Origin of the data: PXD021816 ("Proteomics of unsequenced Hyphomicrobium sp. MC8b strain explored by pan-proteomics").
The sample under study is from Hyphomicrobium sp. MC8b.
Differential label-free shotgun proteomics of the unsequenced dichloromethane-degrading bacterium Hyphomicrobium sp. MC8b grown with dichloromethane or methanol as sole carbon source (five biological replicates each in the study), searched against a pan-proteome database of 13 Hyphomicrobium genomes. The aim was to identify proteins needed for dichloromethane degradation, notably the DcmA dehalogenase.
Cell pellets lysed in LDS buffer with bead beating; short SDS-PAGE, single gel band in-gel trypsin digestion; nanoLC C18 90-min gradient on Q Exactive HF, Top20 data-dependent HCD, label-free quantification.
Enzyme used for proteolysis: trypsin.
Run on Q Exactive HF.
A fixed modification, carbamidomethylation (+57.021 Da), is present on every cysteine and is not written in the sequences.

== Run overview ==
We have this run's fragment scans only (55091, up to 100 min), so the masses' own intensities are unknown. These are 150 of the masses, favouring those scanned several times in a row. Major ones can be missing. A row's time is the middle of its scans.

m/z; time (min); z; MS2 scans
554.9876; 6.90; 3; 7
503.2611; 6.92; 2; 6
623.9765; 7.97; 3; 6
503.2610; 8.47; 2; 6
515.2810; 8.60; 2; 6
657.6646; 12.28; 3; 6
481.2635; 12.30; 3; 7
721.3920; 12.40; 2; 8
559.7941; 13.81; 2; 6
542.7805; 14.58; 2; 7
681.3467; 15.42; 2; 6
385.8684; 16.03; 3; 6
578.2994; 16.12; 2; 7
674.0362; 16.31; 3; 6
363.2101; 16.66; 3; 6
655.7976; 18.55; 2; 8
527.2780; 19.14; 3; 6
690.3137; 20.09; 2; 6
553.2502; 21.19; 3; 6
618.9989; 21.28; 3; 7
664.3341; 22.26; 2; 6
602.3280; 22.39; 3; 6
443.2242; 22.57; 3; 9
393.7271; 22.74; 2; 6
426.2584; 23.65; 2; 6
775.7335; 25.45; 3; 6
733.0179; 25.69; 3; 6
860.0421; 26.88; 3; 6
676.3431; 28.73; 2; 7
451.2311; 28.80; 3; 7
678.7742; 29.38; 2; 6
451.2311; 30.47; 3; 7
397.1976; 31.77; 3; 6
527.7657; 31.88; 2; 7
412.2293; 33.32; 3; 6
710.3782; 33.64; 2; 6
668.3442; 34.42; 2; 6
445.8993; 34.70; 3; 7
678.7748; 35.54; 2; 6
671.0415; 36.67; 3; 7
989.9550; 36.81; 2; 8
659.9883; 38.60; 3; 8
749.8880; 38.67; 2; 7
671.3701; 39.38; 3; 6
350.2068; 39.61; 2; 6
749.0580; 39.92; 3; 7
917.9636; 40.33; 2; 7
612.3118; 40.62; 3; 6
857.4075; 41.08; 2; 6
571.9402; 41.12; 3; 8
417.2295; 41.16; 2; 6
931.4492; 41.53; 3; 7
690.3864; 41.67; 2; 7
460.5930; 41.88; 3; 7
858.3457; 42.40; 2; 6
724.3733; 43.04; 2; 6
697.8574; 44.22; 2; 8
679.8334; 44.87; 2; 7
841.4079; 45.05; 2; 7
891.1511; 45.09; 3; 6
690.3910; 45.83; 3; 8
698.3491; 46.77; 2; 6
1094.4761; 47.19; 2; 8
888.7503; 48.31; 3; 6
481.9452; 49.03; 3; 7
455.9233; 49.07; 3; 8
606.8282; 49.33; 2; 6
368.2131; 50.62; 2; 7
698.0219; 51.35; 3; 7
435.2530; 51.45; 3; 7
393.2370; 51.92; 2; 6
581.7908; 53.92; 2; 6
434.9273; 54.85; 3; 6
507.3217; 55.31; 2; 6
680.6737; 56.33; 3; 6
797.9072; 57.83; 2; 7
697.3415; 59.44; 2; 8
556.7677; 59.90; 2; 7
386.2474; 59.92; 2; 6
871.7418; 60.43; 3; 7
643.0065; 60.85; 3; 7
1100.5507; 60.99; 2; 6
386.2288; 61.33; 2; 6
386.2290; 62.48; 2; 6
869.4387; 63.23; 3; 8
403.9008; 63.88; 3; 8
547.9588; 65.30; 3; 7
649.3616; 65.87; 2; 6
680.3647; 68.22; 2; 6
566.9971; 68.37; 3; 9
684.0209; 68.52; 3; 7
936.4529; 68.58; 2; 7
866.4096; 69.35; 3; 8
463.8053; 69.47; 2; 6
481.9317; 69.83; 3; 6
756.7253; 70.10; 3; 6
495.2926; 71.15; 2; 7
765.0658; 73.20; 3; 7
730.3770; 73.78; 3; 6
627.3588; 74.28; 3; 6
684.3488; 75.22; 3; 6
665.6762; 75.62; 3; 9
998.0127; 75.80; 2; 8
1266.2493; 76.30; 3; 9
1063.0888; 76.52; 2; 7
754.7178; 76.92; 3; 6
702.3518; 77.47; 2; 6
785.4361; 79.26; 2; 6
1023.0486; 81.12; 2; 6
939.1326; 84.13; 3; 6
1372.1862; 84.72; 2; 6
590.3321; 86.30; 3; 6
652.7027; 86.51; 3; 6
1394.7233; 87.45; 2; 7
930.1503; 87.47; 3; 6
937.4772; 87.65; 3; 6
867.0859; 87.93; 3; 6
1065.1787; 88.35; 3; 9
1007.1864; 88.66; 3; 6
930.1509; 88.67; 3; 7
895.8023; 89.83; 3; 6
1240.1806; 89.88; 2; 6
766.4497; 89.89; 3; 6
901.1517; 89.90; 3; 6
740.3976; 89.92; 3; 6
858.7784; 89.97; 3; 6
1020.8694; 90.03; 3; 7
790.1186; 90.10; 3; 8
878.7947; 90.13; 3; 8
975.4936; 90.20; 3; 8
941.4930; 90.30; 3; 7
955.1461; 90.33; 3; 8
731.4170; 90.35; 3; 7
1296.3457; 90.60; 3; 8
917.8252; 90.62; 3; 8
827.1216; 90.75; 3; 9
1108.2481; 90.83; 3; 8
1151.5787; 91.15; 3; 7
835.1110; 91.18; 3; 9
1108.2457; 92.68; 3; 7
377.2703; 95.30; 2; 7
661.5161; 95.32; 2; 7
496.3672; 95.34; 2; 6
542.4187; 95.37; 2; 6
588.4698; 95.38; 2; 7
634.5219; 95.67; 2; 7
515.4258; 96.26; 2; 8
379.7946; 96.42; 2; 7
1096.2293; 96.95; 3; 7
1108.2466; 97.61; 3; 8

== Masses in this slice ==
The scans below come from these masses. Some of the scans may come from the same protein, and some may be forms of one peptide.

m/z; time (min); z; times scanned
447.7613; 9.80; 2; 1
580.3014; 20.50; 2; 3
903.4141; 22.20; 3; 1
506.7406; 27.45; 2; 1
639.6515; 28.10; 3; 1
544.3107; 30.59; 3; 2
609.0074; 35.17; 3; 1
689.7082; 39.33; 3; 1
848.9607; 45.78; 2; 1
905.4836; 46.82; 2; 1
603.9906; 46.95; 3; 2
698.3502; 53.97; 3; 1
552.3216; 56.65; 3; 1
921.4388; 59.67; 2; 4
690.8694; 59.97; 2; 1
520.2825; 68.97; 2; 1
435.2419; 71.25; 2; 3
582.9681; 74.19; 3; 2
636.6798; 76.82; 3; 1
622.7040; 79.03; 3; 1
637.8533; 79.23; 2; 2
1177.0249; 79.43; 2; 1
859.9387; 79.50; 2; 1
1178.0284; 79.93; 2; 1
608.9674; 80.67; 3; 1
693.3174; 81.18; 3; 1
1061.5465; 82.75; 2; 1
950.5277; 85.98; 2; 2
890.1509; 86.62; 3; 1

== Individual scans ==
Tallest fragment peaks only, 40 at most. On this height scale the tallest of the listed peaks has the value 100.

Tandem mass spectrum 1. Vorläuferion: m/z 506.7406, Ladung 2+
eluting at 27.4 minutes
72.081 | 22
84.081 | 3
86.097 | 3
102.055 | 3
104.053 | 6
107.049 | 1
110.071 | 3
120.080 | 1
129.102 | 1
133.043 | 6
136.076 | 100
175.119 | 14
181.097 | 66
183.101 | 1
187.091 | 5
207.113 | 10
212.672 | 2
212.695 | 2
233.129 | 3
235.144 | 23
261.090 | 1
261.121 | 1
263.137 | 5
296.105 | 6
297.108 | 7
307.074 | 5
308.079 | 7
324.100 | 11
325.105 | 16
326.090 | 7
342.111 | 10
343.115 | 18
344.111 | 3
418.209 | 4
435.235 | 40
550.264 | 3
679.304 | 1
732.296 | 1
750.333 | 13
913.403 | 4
Assigned peaks:
y1	175.119
y3	435.235
y4	550.264
y5	679.304
y7	913.403
b2	263.137
y3-17	418.209
a2	235.144
int(P[Oxidation]F-28)	233.129
int(P[Oxidation]F)	261.121
imm(V)	72.081
imm(E)	102.055
imm(F)	120.080
imm(Y)	136.076
Possible identities:
1) VYAEDP[Oxidation]FR: 75%
From: propionyl-CoA carboxylase (SAMN04488557_1054, A0A1I7N249, Hyphomicrobium facile), if the peptide is right

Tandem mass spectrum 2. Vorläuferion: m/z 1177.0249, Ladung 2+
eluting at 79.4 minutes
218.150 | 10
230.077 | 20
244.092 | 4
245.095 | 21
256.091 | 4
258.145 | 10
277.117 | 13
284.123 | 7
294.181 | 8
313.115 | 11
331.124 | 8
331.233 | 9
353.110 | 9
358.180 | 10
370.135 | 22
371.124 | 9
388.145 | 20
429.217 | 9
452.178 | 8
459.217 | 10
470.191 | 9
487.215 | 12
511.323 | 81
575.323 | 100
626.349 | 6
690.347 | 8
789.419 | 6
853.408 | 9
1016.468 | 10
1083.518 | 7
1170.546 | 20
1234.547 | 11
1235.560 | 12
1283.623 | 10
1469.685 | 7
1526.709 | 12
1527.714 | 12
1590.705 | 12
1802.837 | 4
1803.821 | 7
Assigned peaks:
y2	218.150
y3	331.233
y5	575.323
y6	690.347
y7	853.408
y8	1016.468
y10	1234.547
y14	1590.705
b2	230.077
b3	331.124
b4	388.145
b5	487.215
y5-64	511.323
y6-64	626.349
y9-64	1083.518
y10-64	1170.546
y11-64	1283.623
y13-64	1469.685
y14-64	1526.709
y16-64	1802.837
b3-18	313.115
b4-18	370.135
b4-17	371.124
b5-17	470.191
a5	459.217
int(EGG)	244.092
int(PM[Oxidation])	245.095
int(TGV)	258.145
int(FE)	277.117
int(PM[Oxidation]I)	358.180
int(PM[Oxidation]IA)	429.217
y10 isotope	1235.560
y14-64 isotope	1527.714
Possible identities:
1) NDTGVFEGGEISMYYDPM[Oxidation]IAK: 85%
2) NDTGVFEGGEISMYYDP[Oxidation]MIAK: 15%
The doubt is over which residue is modified.
From: propionyl-CoA carboxylase (SAMN04488557_1054, A0A1I7N249, Hyphomicrobium facile)

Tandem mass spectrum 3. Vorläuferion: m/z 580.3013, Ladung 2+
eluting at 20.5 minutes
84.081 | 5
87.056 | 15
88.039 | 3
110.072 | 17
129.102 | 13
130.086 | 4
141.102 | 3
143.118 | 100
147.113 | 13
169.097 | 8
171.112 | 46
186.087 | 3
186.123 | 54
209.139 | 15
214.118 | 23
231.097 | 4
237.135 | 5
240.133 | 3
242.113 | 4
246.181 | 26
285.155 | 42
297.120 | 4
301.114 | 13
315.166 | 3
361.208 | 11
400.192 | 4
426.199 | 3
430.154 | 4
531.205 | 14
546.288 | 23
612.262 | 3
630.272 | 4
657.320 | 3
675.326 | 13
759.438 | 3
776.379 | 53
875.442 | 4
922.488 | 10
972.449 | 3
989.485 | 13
Assigned peaks:
y1	147.113
y2	246.181
y7	776.379
y8	875.442
y9	989.485
b2	171.112
b3	285.155
b7	657.320
y1-18	129.102
y1-17	130.086
a2	143.118
int(GQ)	186.087
int(VN-28)	186.123
int(VN)	214.118
imm(K-17)	84.081
imm(N)	87.056
Possible identities:
1) AVNVSEGQEVK: 99%
From: propionyl-CoA carboxylase (SAMN04488557_1054, A0A1I7N249, Hyphomicrobium facile)

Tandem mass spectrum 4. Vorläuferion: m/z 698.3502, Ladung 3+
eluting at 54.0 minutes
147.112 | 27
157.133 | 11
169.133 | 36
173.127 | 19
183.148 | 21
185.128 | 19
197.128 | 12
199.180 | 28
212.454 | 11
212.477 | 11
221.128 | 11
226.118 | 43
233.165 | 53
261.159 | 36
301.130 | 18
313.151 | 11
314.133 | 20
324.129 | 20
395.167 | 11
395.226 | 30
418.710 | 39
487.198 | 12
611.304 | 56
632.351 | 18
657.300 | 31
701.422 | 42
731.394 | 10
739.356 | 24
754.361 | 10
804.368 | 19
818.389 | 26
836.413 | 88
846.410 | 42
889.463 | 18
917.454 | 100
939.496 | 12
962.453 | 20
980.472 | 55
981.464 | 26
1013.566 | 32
Assigned peaks: no ion series assigned
Possible identities: unassigned

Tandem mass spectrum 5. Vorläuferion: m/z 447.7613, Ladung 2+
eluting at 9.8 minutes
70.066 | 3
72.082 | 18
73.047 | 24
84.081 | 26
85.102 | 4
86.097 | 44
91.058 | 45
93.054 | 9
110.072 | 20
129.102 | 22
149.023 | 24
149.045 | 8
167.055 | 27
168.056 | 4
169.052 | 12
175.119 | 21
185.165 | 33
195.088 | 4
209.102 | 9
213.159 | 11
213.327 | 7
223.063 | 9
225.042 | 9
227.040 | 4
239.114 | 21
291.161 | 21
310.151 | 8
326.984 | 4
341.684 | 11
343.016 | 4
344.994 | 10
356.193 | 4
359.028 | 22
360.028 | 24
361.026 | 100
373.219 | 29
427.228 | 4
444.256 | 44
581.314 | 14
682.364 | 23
Assigned peaks:
y1	175.119
y3	373.219
y4	444.256
y5	581.314
y5^2+	291.161
y6	682.364
y6^2+	341.684
b2	213.159
y3-17	356.193
y4-17	427.228
a2	185.165
int(HA)	209.102
int(TH)	239.114
int(THA)	310.151
imm(P)	70.066
imm(V)	72.082
imm(L/I)	86.097
imm(H)	110.072
Possible identities:
1) LVTHAPTR: 99%
From: propionyl-CoA carboxylase (SAMN04488557_1054, A0A1I7N249, Hyphomicrobium facile)

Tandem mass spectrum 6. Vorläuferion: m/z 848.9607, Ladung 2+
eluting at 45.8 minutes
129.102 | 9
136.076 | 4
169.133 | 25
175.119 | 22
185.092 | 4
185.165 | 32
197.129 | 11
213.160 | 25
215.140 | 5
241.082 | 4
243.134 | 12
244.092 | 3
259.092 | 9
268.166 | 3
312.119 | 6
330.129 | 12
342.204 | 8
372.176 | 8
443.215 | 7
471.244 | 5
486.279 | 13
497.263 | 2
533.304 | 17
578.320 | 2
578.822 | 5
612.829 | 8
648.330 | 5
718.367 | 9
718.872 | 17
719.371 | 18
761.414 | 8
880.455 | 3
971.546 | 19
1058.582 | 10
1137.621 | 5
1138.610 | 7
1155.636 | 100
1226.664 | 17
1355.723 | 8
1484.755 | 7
Assigned peaks:
y1	175.119
y4	533.304
y5	648.330
y6	761.414
y8	971.546
y8^2+	486.279
y9	1058.582
y10	1155.636
y10^2+	578.320
y11	1226.664
y12	1355.723
y13	1484.755
b2	213.160
b3	342.204
b4	471.244
y10-18	1137.621
y10-17	1138.610
a2	185.165
int(PS)	185.092
int(LE-28)	215.140
int(EE-18)	241.082
int(LE)	243.134
int(EE)	259.092
int(EEA-18)	312.119
int(EEA)	330.129
int(LEE)	372.176
int(LEEA)	443.215
Possible identities:
1) VLEEAPSPLLDEKTR: 99%
From: propionyl-CoA carboxylase (SAMN04488557_1054, A0A1I7N249, Hyphomicrobium facile)

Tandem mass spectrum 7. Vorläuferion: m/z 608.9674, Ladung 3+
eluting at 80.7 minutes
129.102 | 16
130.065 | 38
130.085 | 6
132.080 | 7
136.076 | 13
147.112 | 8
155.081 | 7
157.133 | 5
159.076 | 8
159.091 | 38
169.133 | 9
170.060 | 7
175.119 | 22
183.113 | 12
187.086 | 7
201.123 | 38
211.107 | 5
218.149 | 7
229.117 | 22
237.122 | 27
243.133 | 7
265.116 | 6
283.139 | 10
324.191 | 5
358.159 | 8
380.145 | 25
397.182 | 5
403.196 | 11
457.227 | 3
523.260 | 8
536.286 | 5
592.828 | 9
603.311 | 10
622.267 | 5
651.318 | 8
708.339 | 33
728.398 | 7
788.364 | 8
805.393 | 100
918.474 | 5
Assigned peaks:
y1	175.119
y4	523.260
y5	651.318
y6	708.339
y7	805.393
y7^2+	403.196
y8	918.474
b2	265.116
b3	380.145
b5	622.267
y7-17	788.364
a2	237.122
int(PG)	155.081
int(DI-28)	201.123
int(DI)	229.117
int(IE)	243.133
int(PGQ)	283.139
int(DIE)	358.159
int(PGQN)	397.182
int(DIEV)	457.227
imm(Y)	136.076
imm(W)	159.091
Possible identities:
1) TYDIEVWLPGQNAYR: 99%

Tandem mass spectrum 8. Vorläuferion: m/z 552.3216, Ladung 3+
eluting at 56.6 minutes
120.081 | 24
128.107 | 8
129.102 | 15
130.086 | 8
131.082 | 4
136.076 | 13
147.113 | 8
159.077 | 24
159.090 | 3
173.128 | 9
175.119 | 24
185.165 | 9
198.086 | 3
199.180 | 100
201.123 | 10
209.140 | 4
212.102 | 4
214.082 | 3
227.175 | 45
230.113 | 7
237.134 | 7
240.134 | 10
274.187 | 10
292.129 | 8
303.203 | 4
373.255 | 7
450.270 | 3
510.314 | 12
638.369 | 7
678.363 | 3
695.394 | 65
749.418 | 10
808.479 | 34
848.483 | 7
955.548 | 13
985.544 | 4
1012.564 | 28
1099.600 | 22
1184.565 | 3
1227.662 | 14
Assigned peaks:
y1	175.119
y2	274.187
y3	373.255
y4	510.314
y5	638.369
y6	695.394
y7	808.479
y8	955.548
y9	1012.564
y10	1099.600
y12	1227.662
b2	227.175
y6-17	678.363
a2	199.180
int(TG-28)	131.082
int(TG)	159.077
int(VT-28)	173.128
int(VT)	201.123
int(HV-28)	209.140
int(TGA-18)	212.102
int(TGA)	230.113
int(HV)	237.134
int(SGF)	292.129
imm(F)	120.081
Possible identities:
1) ILVTGASGFIGQHVVR with an M+1 precursor: 99%
From: UDP-glucose 4-epimerase (SAMN04488557_0477, A0A1I7MVM4, Hyphomicrobium facile)

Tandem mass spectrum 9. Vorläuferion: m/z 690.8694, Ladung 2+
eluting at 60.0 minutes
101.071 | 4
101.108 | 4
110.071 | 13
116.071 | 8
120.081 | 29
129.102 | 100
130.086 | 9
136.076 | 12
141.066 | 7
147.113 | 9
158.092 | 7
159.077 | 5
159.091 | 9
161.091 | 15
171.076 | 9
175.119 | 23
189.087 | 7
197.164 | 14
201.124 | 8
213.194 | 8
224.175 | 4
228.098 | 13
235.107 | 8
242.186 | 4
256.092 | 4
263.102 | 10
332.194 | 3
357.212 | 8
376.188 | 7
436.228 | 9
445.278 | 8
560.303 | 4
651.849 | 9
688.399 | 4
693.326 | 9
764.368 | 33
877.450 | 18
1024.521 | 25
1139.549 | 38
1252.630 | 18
Assigned peaks:
y1	175.119
y3	436.228
y5	693.326
y6	764.368
y7	877.450
y8	1024.521
y9	1139.549
y10	1252.630
b2	242.186
b3	357.212
b6	688.399
y1-17	158.092
b2-18	224.175
a1	101.108
int(DF-28)	235.107
int(DF)	263.102
int(FLA)	332.194
int(LDF)	376.188
imm(Q)	101.071
imm(F)	120.081
Possible identities:
1) KLDFLAQEFNR: 99%
From: YicC family protein (HYPDE_30418, N0B434, Hyphomicrobium denitrificans)

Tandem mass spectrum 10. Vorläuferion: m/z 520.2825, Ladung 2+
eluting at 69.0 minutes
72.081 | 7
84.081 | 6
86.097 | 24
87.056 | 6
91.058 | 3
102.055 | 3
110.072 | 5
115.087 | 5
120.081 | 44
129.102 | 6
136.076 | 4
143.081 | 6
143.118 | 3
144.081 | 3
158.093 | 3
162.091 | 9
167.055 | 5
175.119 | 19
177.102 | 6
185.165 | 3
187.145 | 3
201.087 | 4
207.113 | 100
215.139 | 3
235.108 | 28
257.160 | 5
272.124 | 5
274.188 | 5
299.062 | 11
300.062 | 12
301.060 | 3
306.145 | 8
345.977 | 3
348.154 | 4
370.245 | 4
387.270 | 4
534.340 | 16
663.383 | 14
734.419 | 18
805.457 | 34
Assigned peaks:
y1	175.119
y2	274.188
y3	387.270
y4	534.340
y5	663.383
y6	734.419
y7	805.457
b2	235.108
b3	306.145
y1-17	158.093
y2-17	257.160
y3-17	370.245
a2	207.113
int(AA-28)	115.087
int(AA)	143.081
int(AE)	201.087
int(AAE)	272.124
int(AEF)	348.154
imm(V)	72.081
imm(L/I)	86.097
imm(E)	102.055
imm(F)	120.081
Possible identities:
1) SFAAEFLVR: 99%
From: UDP-glucose 4-epimerase (SAMN04488557_0477, A0A1I7MVM4, Hyphomicrobium facile)

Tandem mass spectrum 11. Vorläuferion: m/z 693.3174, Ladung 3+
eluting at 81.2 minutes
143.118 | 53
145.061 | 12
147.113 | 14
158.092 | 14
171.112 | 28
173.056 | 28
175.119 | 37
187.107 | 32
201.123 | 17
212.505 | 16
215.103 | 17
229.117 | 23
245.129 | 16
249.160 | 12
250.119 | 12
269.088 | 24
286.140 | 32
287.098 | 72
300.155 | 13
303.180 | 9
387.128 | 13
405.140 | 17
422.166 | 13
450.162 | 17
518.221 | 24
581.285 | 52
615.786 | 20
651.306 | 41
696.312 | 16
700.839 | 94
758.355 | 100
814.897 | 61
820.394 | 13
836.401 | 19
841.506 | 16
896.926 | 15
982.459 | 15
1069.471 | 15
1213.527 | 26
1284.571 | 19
Assigned peaks:
y1	175.119
y3	303.180
y5	581.285
y6	696.312
y11^2+	615.786
y12^2+	651.306
y13^2+	700.839
y14^2+	758.355
y15^2+	814.897
b2	173.056
b3	287.098
b4	450.162
y1-17	158.092
y8-17	982.459
y12-17	1284.571
b3-18	269.088
a2	145.061
a4	422.166
int(VA-28)	143.118
int(VA)	171.112
int(DV-28)	187.107
int(ID-28)	201.123
int(DV)	215.103
int(ID)	229.117
int(DVA)	286.140
Possible identities:
1) DGNYIDVAGSSFRDFMAGR: 99%

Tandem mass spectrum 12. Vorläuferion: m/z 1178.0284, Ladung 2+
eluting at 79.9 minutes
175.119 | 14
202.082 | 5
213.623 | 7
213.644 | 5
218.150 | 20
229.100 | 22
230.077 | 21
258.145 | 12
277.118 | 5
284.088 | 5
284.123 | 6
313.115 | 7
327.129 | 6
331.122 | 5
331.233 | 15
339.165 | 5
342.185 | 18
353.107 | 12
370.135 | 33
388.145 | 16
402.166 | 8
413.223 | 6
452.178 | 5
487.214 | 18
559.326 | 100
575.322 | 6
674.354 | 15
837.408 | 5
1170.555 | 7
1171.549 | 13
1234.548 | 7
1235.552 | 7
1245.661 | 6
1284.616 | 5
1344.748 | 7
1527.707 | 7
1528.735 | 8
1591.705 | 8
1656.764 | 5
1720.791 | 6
Assigned peaks:
y2	218.150
y3	331.233
y5	559.326
y6	674.354
y7	837.408
y10	1234.548
b2	230.077
b3	331.122
b4	388.145
b5	487.214
y10-64	1170.555
b3-18	313.115
b4-18	370.135
a2	202.082
int(PM)	229.100
int(TGV)	258.145
int(FE)	277.118
int(PMI)	342.185
int(PMIA)	413.223
y10-64 isotope	1171.549
y10 isotope	1235.552
Possible identities:
1) NDTGVFEGGEISM[Oxidation]YYDPMIAK with an M+2 precursor: 99%
From: propionyl-CoA carboxylase (SAMN04488557_1054, A0A1I7N249, Hyphomicrobium facile)

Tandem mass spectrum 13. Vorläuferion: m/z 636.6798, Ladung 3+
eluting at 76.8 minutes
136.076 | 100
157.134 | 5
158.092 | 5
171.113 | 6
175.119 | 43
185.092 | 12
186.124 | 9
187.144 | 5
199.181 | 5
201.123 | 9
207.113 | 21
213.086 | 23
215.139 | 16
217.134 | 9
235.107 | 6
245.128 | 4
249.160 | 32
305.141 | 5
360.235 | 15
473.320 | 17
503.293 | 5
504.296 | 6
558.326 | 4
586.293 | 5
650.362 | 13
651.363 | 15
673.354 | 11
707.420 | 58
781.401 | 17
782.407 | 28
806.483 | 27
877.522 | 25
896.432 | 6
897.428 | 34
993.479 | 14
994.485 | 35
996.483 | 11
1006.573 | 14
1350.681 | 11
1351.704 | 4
Assigned peaks:
y1	175.119
y3	360.235
y4	473.320
y6	707.420
y7	806.483
y8	877.522
y9	1006.573
b2	245.128
b5	558.326
b6	673.354
y1-17	158.092
a2	217.134
int(AV)	171.113
int(GK)	186.124
int(TL-28)	187.144
int(AY-28)	207.113
int(TL)	215.139
int(AY)	235.107
imm(Y)	136.076
Possible identities:
1) FPTLVDTQEAVAYLGKR: 99%

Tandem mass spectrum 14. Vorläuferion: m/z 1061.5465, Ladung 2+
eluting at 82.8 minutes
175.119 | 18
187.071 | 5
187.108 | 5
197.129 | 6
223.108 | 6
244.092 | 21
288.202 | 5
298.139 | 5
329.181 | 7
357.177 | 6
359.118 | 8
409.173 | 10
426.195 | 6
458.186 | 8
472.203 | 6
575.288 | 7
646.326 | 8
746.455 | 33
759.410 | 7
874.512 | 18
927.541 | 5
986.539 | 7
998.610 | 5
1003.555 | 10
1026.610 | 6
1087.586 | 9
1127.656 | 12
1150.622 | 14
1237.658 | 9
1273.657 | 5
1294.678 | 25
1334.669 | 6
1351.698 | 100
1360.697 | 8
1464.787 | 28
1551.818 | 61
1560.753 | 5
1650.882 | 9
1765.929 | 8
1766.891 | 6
Assigned peaks:
y1	175.119
y2	288.202
y6	746.455
y7	874.512
y8	1003.555
y9	1150.622
y10	1237.658
y11	1294.678
y12	1351.698
y13	1464.787
y14	1551.818
y15	1650.882
b3	244.092
b4	357.177
b5	472.203
y12-17	1334.669
a4	329.181
int(GE)	187.071
int(VS)	187.108
Possible identities:
1) GGEIDVSIGGSFEQPTFLIR: 99%
From: Histidine phosphotransferase ChpT (SAMN04488557_2400, A0A1I7NJ78, Hyphomicrobium facile)

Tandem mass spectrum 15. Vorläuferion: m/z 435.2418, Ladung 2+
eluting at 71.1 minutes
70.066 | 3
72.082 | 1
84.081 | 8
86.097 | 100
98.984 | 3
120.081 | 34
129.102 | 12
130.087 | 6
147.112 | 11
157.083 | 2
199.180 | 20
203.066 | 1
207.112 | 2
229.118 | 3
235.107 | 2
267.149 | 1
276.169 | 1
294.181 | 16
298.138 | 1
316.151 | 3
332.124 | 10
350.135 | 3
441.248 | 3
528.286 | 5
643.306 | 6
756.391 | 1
Assigned peaks:
y1	147.112
y2	294.181
y3	441.248
y4	528.286
y5	643.306
y6	756.391
y1-18	129.102
y1-17	130.087
y2-18	276.169
a2	199.180
int(DS)	203.066
int(SF-28)	207.112
int(LD)	229.118
int(SF)	235.107
int(LDS-18)	298.138
int(LDS)	316.151
int(DSF-18)	332.124
int(DSF)	350.135
imm(K-17)	84.081
imm(L/I)	86.097
imm(F)	120.081
Possible identities:
1) LLDSFFK: 95%
2) LLDAYFK: 5%
More than one peptide fits the precursor and some of the fragments.

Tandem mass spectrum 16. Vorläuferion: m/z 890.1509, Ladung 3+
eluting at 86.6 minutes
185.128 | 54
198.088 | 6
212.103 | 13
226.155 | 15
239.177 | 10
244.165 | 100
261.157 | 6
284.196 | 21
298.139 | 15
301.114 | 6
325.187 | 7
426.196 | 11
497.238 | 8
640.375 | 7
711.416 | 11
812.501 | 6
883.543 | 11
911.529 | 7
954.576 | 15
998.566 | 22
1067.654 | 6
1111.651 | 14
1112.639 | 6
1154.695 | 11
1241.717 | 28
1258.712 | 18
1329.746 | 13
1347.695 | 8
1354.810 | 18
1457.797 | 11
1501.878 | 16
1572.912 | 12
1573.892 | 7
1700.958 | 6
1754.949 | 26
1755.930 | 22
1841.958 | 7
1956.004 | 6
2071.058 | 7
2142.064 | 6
Assigned peaks:
y2	244.165
y11	1112.639
b2	185.128
b3	284.196
b17	1755.930
y2-18	226.155
int(PAE)	298.139
int(ADN)	301.114
Possible identities:
1) IAVADNSPAEKQFLASLAAALNIDPK with an M+1 precursor: 55%
From: DUF533 domain-containing protein (HYPDE_38133, N0B8D8, Hyphomicrobium denitrificans), if the peptide is right

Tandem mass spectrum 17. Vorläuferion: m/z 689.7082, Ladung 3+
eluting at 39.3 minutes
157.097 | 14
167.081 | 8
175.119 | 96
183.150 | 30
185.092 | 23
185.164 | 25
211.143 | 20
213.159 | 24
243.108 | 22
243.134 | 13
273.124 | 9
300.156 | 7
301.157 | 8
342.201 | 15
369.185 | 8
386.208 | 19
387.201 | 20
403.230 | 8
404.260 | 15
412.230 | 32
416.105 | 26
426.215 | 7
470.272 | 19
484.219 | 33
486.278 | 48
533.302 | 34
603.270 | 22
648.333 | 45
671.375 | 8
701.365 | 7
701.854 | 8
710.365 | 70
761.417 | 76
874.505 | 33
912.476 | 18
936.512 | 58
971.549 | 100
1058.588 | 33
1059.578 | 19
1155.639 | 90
Relative to scan 6, the neutral mass is about 370.20 Da heavier. Shared peaks include that scan's y1, y4, y5, y6, y8, y8^2+, y9 and y10.
Assigned peaks:
y1	175.119
y3	404.260
y4	533.302
y5	648.333
y6	761.417
y7	874.505
y8	971.549
y8^2+	486.278
y9	1058.588
y10	1155.639
b2	243.108
b4	470.272
b8	912.476
int(PS-28)	157.097
int(PS-18)	167.081
int(PL-28)	183.150
int(PS)	185.092
int(VL-28)	185.164
int(PL)	211.143
int(VL)	213.159
int(LE)	243.134
int(VLE)	342.201
Possible identities:
1) NQKVLEEAPSPLLDEKTR: 99%
From: propionyl-CoA carboxylase (SAMN04488557_1054, A0A1I7N249, Hyphomicrobium facile)

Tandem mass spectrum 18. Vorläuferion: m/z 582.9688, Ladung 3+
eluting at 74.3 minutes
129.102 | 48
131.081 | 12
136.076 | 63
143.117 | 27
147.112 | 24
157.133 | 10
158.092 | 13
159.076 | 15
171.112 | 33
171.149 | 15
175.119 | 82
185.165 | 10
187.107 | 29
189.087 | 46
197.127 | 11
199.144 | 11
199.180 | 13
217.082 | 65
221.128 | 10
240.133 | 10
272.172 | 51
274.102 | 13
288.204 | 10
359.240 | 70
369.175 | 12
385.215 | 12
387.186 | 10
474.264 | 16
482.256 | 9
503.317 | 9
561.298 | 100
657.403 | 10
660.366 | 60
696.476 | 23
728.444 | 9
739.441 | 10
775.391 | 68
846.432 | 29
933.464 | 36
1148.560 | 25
Assigned peaks: no ion series assigned
Possible identities: not identified

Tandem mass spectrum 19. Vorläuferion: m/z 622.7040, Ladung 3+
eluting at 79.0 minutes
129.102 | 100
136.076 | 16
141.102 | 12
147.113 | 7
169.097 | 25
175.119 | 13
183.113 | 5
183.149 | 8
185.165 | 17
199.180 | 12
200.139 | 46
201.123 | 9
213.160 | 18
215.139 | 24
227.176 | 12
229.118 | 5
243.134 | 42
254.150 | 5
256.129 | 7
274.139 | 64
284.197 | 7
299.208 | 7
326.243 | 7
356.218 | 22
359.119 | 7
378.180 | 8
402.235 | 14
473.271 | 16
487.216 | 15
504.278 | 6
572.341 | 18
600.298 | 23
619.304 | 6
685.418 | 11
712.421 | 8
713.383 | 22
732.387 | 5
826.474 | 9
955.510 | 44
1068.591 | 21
Assigned peaks:
y3	274.139
y4	402.235
y5	473.271
y6	572.341
y7	685.418
b2	243.134
b3	356.218
b6	712.421
b9	955.510
b10	1068.591
y3-18	256.129
a2	215.139
int(PA-28)	141.102
int(PA)	169.097
int(LV-28)	185.165
int(IL-28)	199.180
int(AK)	200.139
int(DI-28)	201.123
int(LV)	213.160
int(IL)	227.176
int(DI)	229.118
int(LVA)	284.197
int(VAK)	299.208
int(LLV)	326.243
int(DGAD)	359.119
Possible identities:
1) LEILKDGADILLVAKPAS: 99%
From: Histidine phosphotransferase ChpT (SAMN04488557_2400, A0A1I7NJ78, Hyphomicrobium facile)

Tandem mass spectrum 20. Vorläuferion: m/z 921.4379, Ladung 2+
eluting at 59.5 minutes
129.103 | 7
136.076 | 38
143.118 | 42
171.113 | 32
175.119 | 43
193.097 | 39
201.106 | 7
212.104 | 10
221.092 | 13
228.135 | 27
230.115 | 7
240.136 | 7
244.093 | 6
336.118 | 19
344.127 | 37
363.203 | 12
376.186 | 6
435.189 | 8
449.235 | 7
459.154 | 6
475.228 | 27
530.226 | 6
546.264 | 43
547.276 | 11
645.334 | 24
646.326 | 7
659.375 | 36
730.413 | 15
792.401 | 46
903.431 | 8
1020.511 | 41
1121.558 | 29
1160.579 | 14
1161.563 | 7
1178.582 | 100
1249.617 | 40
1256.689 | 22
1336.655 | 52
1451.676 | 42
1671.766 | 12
Assigned peaks:
y1	175.119
y4	475.228
y5	546.264
y6	645.334
y7	792.401
y9	1020.511
y10	1121.558
y11	1178.582
y12	1249.617
y13	1336.655
y14	1451.676
y16	1671.766
b2	171.113
b3	228.135
y11-18	1160.579
y11-17	1161.563
b10-18	903.431
a2	143.118
int(GY-28)	193.097
int(AGT-18)	212.104
int(GY)	221.092
int(AGT)	230.115
int(QD)	244.093
int(GYD)	336.118
int(VEF)	376.186
int(VGYD)	435.189
imm(Y)	136.076
Possible identities:
1) AVGYDSAGTVEFVAGQDR: 99%
From: propionyl-CoA carboxylase (SAMN04488557_1054, A0A1I7N249, Hyphomicrobium facile)

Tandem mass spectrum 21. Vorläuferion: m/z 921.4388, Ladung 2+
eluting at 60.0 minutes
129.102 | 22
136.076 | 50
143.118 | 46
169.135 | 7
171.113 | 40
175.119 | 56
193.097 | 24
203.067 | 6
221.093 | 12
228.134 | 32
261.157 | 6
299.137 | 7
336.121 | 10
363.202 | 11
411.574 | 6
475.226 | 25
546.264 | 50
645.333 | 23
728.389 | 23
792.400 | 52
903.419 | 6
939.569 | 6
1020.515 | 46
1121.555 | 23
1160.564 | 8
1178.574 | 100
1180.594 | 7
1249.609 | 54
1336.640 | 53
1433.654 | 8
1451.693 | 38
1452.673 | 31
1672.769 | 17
Same precursor as scan 20 and at about the same time. Shared peaks include that scan's y6, y7, y9, y10, y11, y12, y13 and y14.
Assigned peaks:
y1	175.119
y4	475.226
y5	546.264
y6	645.333
y7	792.400
y9	1020.515
y10	1121.555
y11	1178.574
y12	1249.609
y13	1336.640
y14	1451.693
b2	171.113
b3	228.134
y11-18	1160.564
y14-18	1433.654
b10-18	903.419
a2	143.118
int(GY-28)	193.097
int(DS)	203.067
int(GY)	221.093
int(GYD)	336.121
imm(Y)	136.076
Possible identities:
1) AVGYDSAGTVEFVAGQDR: 99%
From: propionyl-CoA carboxylase (SAMN04488557_1054, A0A1I7N249, Hyphomicrobium facile)

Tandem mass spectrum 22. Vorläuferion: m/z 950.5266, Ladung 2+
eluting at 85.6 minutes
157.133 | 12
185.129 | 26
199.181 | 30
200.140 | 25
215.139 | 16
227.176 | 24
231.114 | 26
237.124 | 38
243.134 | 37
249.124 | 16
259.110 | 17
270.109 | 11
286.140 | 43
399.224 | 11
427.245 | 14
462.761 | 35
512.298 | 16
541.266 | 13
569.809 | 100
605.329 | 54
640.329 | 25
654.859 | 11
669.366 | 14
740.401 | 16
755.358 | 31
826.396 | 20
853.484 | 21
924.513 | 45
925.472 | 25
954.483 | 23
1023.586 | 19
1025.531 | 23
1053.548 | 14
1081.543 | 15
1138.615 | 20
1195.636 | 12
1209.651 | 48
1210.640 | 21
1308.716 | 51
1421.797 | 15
Assigned peaks:
y2	237.124
b8	740.401
b9	853.484
b9^2+	427.245
b10	924.513
b10^2+	462.761
b11	1023.586
b11^2+	512.298
b12	1138.615
b12^2+	569.809
b13	1209.651
b13^2+	605.329
b14	1308.716
b14^2+	654.859
b15	1421.797
int(LA-28)	157.133
int(LA)	185.129
int(IL-28)	199.181
int(AK)	200.140
int(LE-28)	215.139
int(IL)	227.176
int(LE)	243.134
int(AVD)	286.140
int(LAVD)	399.224
Possible identities:
1) VAAKPGD[Methyl]SLAVDAVILEFA: 65%
2) VAAK[Methyl]PGDSLAVDAVILEFA: 15%
The doubt is over which residue is modified.
From: propionyl-CoA carboxylase (SAMN04488557_1054, A0A1I7N249, Hyphomicrobium facile), if the peptide is right

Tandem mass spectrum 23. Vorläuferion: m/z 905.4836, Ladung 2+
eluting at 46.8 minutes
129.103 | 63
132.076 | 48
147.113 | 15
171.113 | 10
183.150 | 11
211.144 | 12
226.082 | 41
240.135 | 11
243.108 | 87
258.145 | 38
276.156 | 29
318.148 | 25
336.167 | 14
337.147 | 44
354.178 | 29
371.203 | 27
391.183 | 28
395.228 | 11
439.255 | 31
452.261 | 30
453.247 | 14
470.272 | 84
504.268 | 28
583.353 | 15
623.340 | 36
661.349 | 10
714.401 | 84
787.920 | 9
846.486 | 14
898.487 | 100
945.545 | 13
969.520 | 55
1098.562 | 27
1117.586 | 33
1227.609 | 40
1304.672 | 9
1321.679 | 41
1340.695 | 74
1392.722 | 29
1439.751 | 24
Against scan 17, this peptide measures about 257.15 Da lighter. Shared peaks include scan 17's b2 and b4. Moved by the same mass: scan 17's y3 to 147.113 (y1 here), y4 to 276.156 (y2 here), y5 to 391.183 (y3 here), y6 to 504.268 (y4 here), y8 to 714.401 (y6 here).
Assigned peaks:
y1	147.113
y2	276.156
y3	391.183
y4	504.268
y6	714.401
y8	898.487
y9	969.520
y10	1098.562
y11	1227.609
y12	1340.695
y13	1439.751
b2	243.108
b3	371.203
b4	470.272
b5	583.353
y1-18	129.103
y2-18	258.145
b2-17	226.082
b3-17	354.178
b4-18	452.261
b4-17	453.247
int(PL-28)	183.150
int(PL)	211.144
int(PSPL)	395.228
int(PLLD)	439.255
int(PSPLLD)	623.340
Possible identities:
1) NQKVLEEAPSPLLDEK: 99%
From: propionyl-CoA carboxylase (SAMN04488557_1054, A0A1I7N249, Hyphomicrobium facile)

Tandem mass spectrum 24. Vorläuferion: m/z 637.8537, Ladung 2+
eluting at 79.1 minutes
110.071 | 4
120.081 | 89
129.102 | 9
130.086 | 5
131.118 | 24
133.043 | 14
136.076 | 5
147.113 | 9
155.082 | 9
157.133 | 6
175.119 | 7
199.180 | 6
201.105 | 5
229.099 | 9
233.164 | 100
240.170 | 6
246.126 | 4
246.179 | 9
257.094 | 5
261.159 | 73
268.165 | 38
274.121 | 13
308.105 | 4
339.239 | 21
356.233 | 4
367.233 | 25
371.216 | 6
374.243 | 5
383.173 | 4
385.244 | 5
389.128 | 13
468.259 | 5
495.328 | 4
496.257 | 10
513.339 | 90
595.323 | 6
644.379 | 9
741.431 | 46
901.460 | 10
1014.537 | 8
Assigned peaks:
y1	147.113
y2	246.179
y5	513.339
y6	644.379
y7	741.431
y7^2+	371.216
y8	901.460
y9	1014.537
b2	261.159
b3	374.243
y1-18	129.102
y1-17	130.086
b3-18	356.233
a2	233.164
int(PG)	155.082
int(PM-28)	201.105
int(PM)	229.099
int(LC-28)	246.126
int(PGL)	268.165
int(LC)	274.121
int(PGLV)	367.233
int(PMPG)	383.173
int(CPM)	389.128
int(PMPGL)	496.257
int(PMPGLV)	595.323
imm(F)	120.081
imm(C(cam))	133.043
Possible identities:
1) FLLCPMPGLVK: 99%
From: propionyl-CoA carboxylase (SAMN04488557_1054, A0A1I7N249, Hyphomicrobium facile)

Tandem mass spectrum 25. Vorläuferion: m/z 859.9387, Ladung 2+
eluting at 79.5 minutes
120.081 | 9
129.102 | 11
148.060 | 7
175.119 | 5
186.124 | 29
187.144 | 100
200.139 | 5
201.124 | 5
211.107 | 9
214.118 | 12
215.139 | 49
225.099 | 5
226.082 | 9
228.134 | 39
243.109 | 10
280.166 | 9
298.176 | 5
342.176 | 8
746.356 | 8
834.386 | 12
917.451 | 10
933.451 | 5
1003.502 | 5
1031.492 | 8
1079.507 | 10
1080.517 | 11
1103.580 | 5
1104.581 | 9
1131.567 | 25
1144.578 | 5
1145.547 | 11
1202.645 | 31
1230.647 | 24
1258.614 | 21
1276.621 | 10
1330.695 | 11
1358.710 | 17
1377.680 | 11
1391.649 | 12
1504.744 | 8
Assigned peaks: no ion series assigned
Possible identities: not identified

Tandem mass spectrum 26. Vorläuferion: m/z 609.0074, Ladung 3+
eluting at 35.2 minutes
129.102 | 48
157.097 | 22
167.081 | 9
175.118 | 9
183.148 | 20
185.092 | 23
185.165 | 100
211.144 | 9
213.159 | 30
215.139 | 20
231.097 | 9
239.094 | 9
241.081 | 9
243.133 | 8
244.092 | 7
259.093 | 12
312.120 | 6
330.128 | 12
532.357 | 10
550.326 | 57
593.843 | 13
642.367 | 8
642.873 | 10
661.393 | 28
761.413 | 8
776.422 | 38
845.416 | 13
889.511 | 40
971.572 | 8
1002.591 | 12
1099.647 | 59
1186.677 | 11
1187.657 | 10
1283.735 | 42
Compared with scan 6, this peptide measures about 128.09 Da heavier. The peaks in common include that scan's b2. Moved by the same mass, divided by the ion's charge: that scan's y4 to 661.393 (y5 here), y5 to 776.422 (y6 here), y6 to 889.511 (y7 here), y8 to 1099.647 (y9 here), y8^2+ to 550.326 (y9^2+ here).
Assigned peaks:
y4	532.357
y5	661.393
y6	776.422
y7	889.511
y8	1002.591
y9	1099.647
y9^2+	550.326
y10	1186.677
y10^2+	593.843
y11	1283.735
y11^2+	642.367
b2	213.159
y1-18	129.102
a2	185.165
int(PS-28)	157.097
int(PS-18)	167.081
int(PL-28)	183.148
int(PS)	185.092
int(PL)	211.144
int(LE-28)	215.139
int(EE-28)	231.097
int(EE-18)	241.081
int(LE)	243.133
int(EE)	259.093
int(EEA-18)	312.120
int(EEA)	330.128
y11^2+ isotope	642.873
Possible identities:
1) VLEEAPSPLLDEKTRK: 99%
From: propionyl-CoA carboxylase (SAMN04488557_1054, A0A1I7N249, Hyphomicrobium facile)

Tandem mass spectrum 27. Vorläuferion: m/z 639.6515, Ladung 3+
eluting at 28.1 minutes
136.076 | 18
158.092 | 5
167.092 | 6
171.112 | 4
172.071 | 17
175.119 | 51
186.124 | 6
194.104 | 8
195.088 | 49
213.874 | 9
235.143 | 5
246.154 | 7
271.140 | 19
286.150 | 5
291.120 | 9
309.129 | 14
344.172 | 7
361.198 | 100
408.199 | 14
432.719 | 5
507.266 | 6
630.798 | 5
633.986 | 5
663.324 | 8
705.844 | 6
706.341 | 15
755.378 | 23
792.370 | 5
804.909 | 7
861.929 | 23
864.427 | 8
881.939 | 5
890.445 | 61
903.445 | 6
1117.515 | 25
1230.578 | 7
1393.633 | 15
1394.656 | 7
Assigned peaks:
y1	175.119
y5	663.324
y6	792.370
y11^2+	705.844
y12^2+	755.378
y13^2+	804.909
y14^2+	861.929
y15^2+	890.445
b2	195.088
b3	309.129
b4	408.199
b5	507.266
y1-17	158.092
y2-17	286.150
y9-17	1117.515
y10-17	1230.578
b3-18	291.120
a2	167.092
int(LG)	171.112
int(GN)	172.071
int(GNV)	271.140
imm(Y)	136.076
Possible identities:
1) HGNVVYLGERECSIQR: 99%
From: propionyl-CoA carboxylase (SAMN04488557_1054, A0A1I7N249, Hyphomicrobium facile)

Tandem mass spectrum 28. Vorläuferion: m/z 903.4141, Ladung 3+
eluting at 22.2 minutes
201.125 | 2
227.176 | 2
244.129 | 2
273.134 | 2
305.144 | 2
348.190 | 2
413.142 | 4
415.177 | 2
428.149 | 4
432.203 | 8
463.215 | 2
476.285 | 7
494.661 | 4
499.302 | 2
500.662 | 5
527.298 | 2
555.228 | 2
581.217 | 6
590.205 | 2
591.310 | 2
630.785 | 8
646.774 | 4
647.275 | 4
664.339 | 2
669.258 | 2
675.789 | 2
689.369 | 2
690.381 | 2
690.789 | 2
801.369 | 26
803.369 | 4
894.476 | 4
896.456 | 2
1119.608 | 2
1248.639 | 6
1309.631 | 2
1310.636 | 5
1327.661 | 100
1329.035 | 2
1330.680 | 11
Assigned peaks: no ion series assigned
Possible identities: none found
Some peaks fit a peptide that may have been co-isolated: VTIDKENTTIVDGSGKK (2+, m/z 902.99): b2 201.125, y5 476.285, y6 591.310, y7 690.381, y11 1119.608, y12 1248.639

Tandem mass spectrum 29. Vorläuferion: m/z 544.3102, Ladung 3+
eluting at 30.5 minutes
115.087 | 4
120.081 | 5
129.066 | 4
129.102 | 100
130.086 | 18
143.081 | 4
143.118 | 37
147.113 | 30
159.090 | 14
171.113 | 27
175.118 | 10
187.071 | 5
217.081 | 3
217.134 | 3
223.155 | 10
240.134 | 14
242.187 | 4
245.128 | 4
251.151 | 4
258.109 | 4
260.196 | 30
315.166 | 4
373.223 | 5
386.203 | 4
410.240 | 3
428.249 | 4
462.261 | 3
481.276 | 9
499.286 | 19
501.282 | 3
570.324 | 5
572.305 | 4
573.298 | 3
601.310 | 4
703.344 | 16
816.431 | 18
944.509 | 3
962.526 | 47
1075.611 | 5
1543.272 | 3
Assigned peaks:
y1	147.113
y2	260.196
y8	962.526
y9	1075.611
b2	171.113
y1-18	129.102
y1-17	130.086
y2-18	242.187
y5-18	572.305
y8-18	944.509
a2	143.118
int(AA-28)	115.087
int(AG)	129.066
int(AA)	143.081
int(GE)	187.071
int(PF-28)	217.134
int(PF)	245.128
int(AGE)	258.109
int(GEK)	315.166
int(PFK)	373.223
int(AGEK)	386.203
int(GEKL)	428.249
int(PFKQ)	501.282
int(PFKQSD)	703.344
imm(F)	120.081
Possible identities:
1) VAAGEKLPFKQSDIK: 90%
From: propionyl-CoA carboxylase (SAMN04488557_1054, A0A1I7N249, Hyphomicrobium facile)

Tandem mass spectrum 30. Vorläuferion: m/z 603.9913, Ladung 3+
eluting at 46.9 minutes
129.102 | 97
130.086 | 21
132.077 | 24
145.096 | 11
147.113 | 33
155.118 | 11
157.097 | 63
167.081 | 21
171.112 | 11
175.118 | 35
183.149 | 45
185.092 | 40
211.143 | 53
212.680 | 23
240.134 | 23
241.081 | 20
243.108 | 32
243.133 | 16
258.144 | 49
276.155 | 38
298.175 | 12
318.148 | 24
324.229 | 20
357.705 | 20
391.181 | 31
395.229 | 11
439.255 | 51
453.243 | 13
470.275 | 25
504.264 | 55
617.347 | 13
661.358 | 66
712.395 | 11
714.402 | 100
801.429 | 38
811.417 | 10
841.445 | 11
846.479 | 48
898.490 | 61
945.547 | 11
Same neutral mass as scan 23, at another charge and at about the same time. Shared peaks include that scan's b2, b4, y1, y2, y3, y4, y6 and y8.
Assigned peaks:
y1	147.113
y2	276.155
y3	391.181
y4	504.264
y5	617.347
y6	714.402
y6^2+	357.705
y7	801.429
y8	898.490
b2	243.108
b4	470.275
b6	712.395
b7	841.445
y1-18	129.102
y1-17	130.086
y2-18	258.144
b4-17	453.243
int(PS-28)	157.097
int(PS-18)	167.081
int(PL-28)	183.149
int(PS)	185.092
int(PL)	211.143
int(LE)	243.133
int(SPL)	298.175
int(PLL)	324.229
int(PSPL)	395.229
int(PLLD)	439.255
Possible identities:
1) NQKVLEEAPSPLLDEK: 99%
From: propionyl-CoA carboxylase (SAMN04488557_1054, A0A1I7N249, Hyphomicrobium facile)

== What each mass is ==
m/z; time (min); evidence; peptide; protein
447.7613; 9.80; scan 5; LVTHAPTR; propionyl-CoA carboxylase (A0A1I7N249)
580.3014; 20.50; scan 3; AVNVSEGQEVK; propionyl-CoA carboxylase (A0A1I7N249)
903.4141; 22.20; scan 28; not assigned; -
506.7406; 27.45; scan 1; VYAEDP[Oxidation]FR (uncertain); propionyl-CoA carboxylase (A0A1I7N249), if the peptide is right
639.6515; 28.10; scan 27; HGNVVYLGERECSIQR; propionyl-CoA carboxylase (A0A1I7N249)
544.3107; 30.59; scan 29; VAAGEKLPFKQSDIK; propionyl-CoA carboxylase (A0A1I7N249)
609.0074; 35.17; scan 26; VLEEAPSPLLDEKTRK; propionyl-CoA carboxylase (A0A1I7N249)
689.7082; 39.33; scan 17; NQKVLEEAPSPLLDEKTR; propionyl-CoA carboxylase (A0A1I7N249)
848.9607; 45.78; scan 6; VLEEAPSPLLDEKTR; propionyl-CoA carboxylase (A0A1I7N249)
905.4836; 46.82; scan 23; NQKVLEEAPSPLLDEK; propionyl-CoA carboxylase (A0A1I7N249)
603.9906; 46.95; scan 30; NQKVLEEAPSPLLDEK; propionyl-CoA carboxylase (A0A1I7N249)
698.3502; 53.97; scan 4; not assigned; -
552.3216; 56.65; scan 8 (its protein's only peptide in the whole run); ILVTGASGFIGQHVVR with an M+1 precursor; UDP-glucose 4-epimerase (A0A1I7MVM4) (rests on one peptide)
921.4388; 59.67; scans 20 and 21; AVGYDSAGTVEFVAGQDR; propionyl-CoA carboxylase (A0A1I7N249)
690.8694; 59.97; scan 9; KLDFLAQEFNR; YicC family protein (N0B434)
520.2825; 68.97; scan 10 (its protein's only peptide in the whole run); SFAAEFLVR; UDP-glucose 4-epimerase (A0A1I7MVM4) (rests on one peptide)
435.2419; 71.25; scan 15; LLDSFFK; -
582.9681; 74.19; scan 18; not assigned; -
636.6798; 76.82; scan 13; FPTLVDTQEAVAYLGKR; -
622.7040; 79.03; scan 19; LEILKDGADILLVAKPAS; Histidine phosphotransferase ChpT (A0A1I7NJ78)
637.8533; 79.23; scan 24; FLLCPMPGLVK; propionyl-CoA carboxylase (A0A1I7N249)
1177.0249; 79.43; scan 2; NDTGVFEGGEISMYYDPM[Oxidation]IAK (site uncertain); propionyl-CoA carboxylase (A0A1I7N249)
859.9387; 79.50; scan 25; not assigned; -
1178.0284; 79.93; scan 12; NDTGVFEGGEISM[Oxidation]YYDPMIAK with an M+2 precursor; propionyl-CoA carboxylase (A0A1I7N249)
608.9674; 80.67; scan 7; TYDIEVWLPGQNAYR; -
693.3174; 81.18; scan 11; DGNYIDVAGSSFRDFMAGR; -
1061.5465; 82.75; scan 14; GGEIDVSIGGSFEQPTFLIR; Histidine phosphotransferase ChpT (A0A1I7NJ78)
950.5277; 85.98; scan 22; VAAKPGD[Methyl]SLAVDAVILEFA (uncertain); propionyl-CoA carboxylase (A0A1I7N249), if the peptide is right
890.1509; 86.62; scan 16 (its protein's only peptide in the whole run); IAVADNSPAEKQFLASLAAALNIDPK with an M+1 precursor (uncertain); DUF533 domain-containing protein (N0B8D8), if the peptide is right (rests on one peptide)

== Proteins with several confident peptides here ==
- Scans 2, 3, 5, 6, 12, 17, 20, 21, 23, 24, 26, 27, 29 and 30: 11 peptides of propionyl-CoA carboxylase (SAMN04488557_1054, A0A1I7N249, Hyphomicrobium facile). These scans cover residues 236-251, 253-271, 283-300, 333-347, 391-419 and 623-644 of its 690 residues. Scans 1 and 22 may belong here too.
- Scans 8 and 10: 2 peptides of UDP-glucose 4-epimerase (SAMN04488557_0477, A0A1I7MVM4, Hyphomicrobium facile). These scans cover residues 7-22 and 57-65 of its 328 residues.
- Scans 14 and 19: 2 peptides of Histidine phosphotransferase ChpT (SAMN04488557_2400, A0A1I7NJ78, Hyphomicrobium facile). These scans cover residues 135-154 and 198-215 of its 215 residues.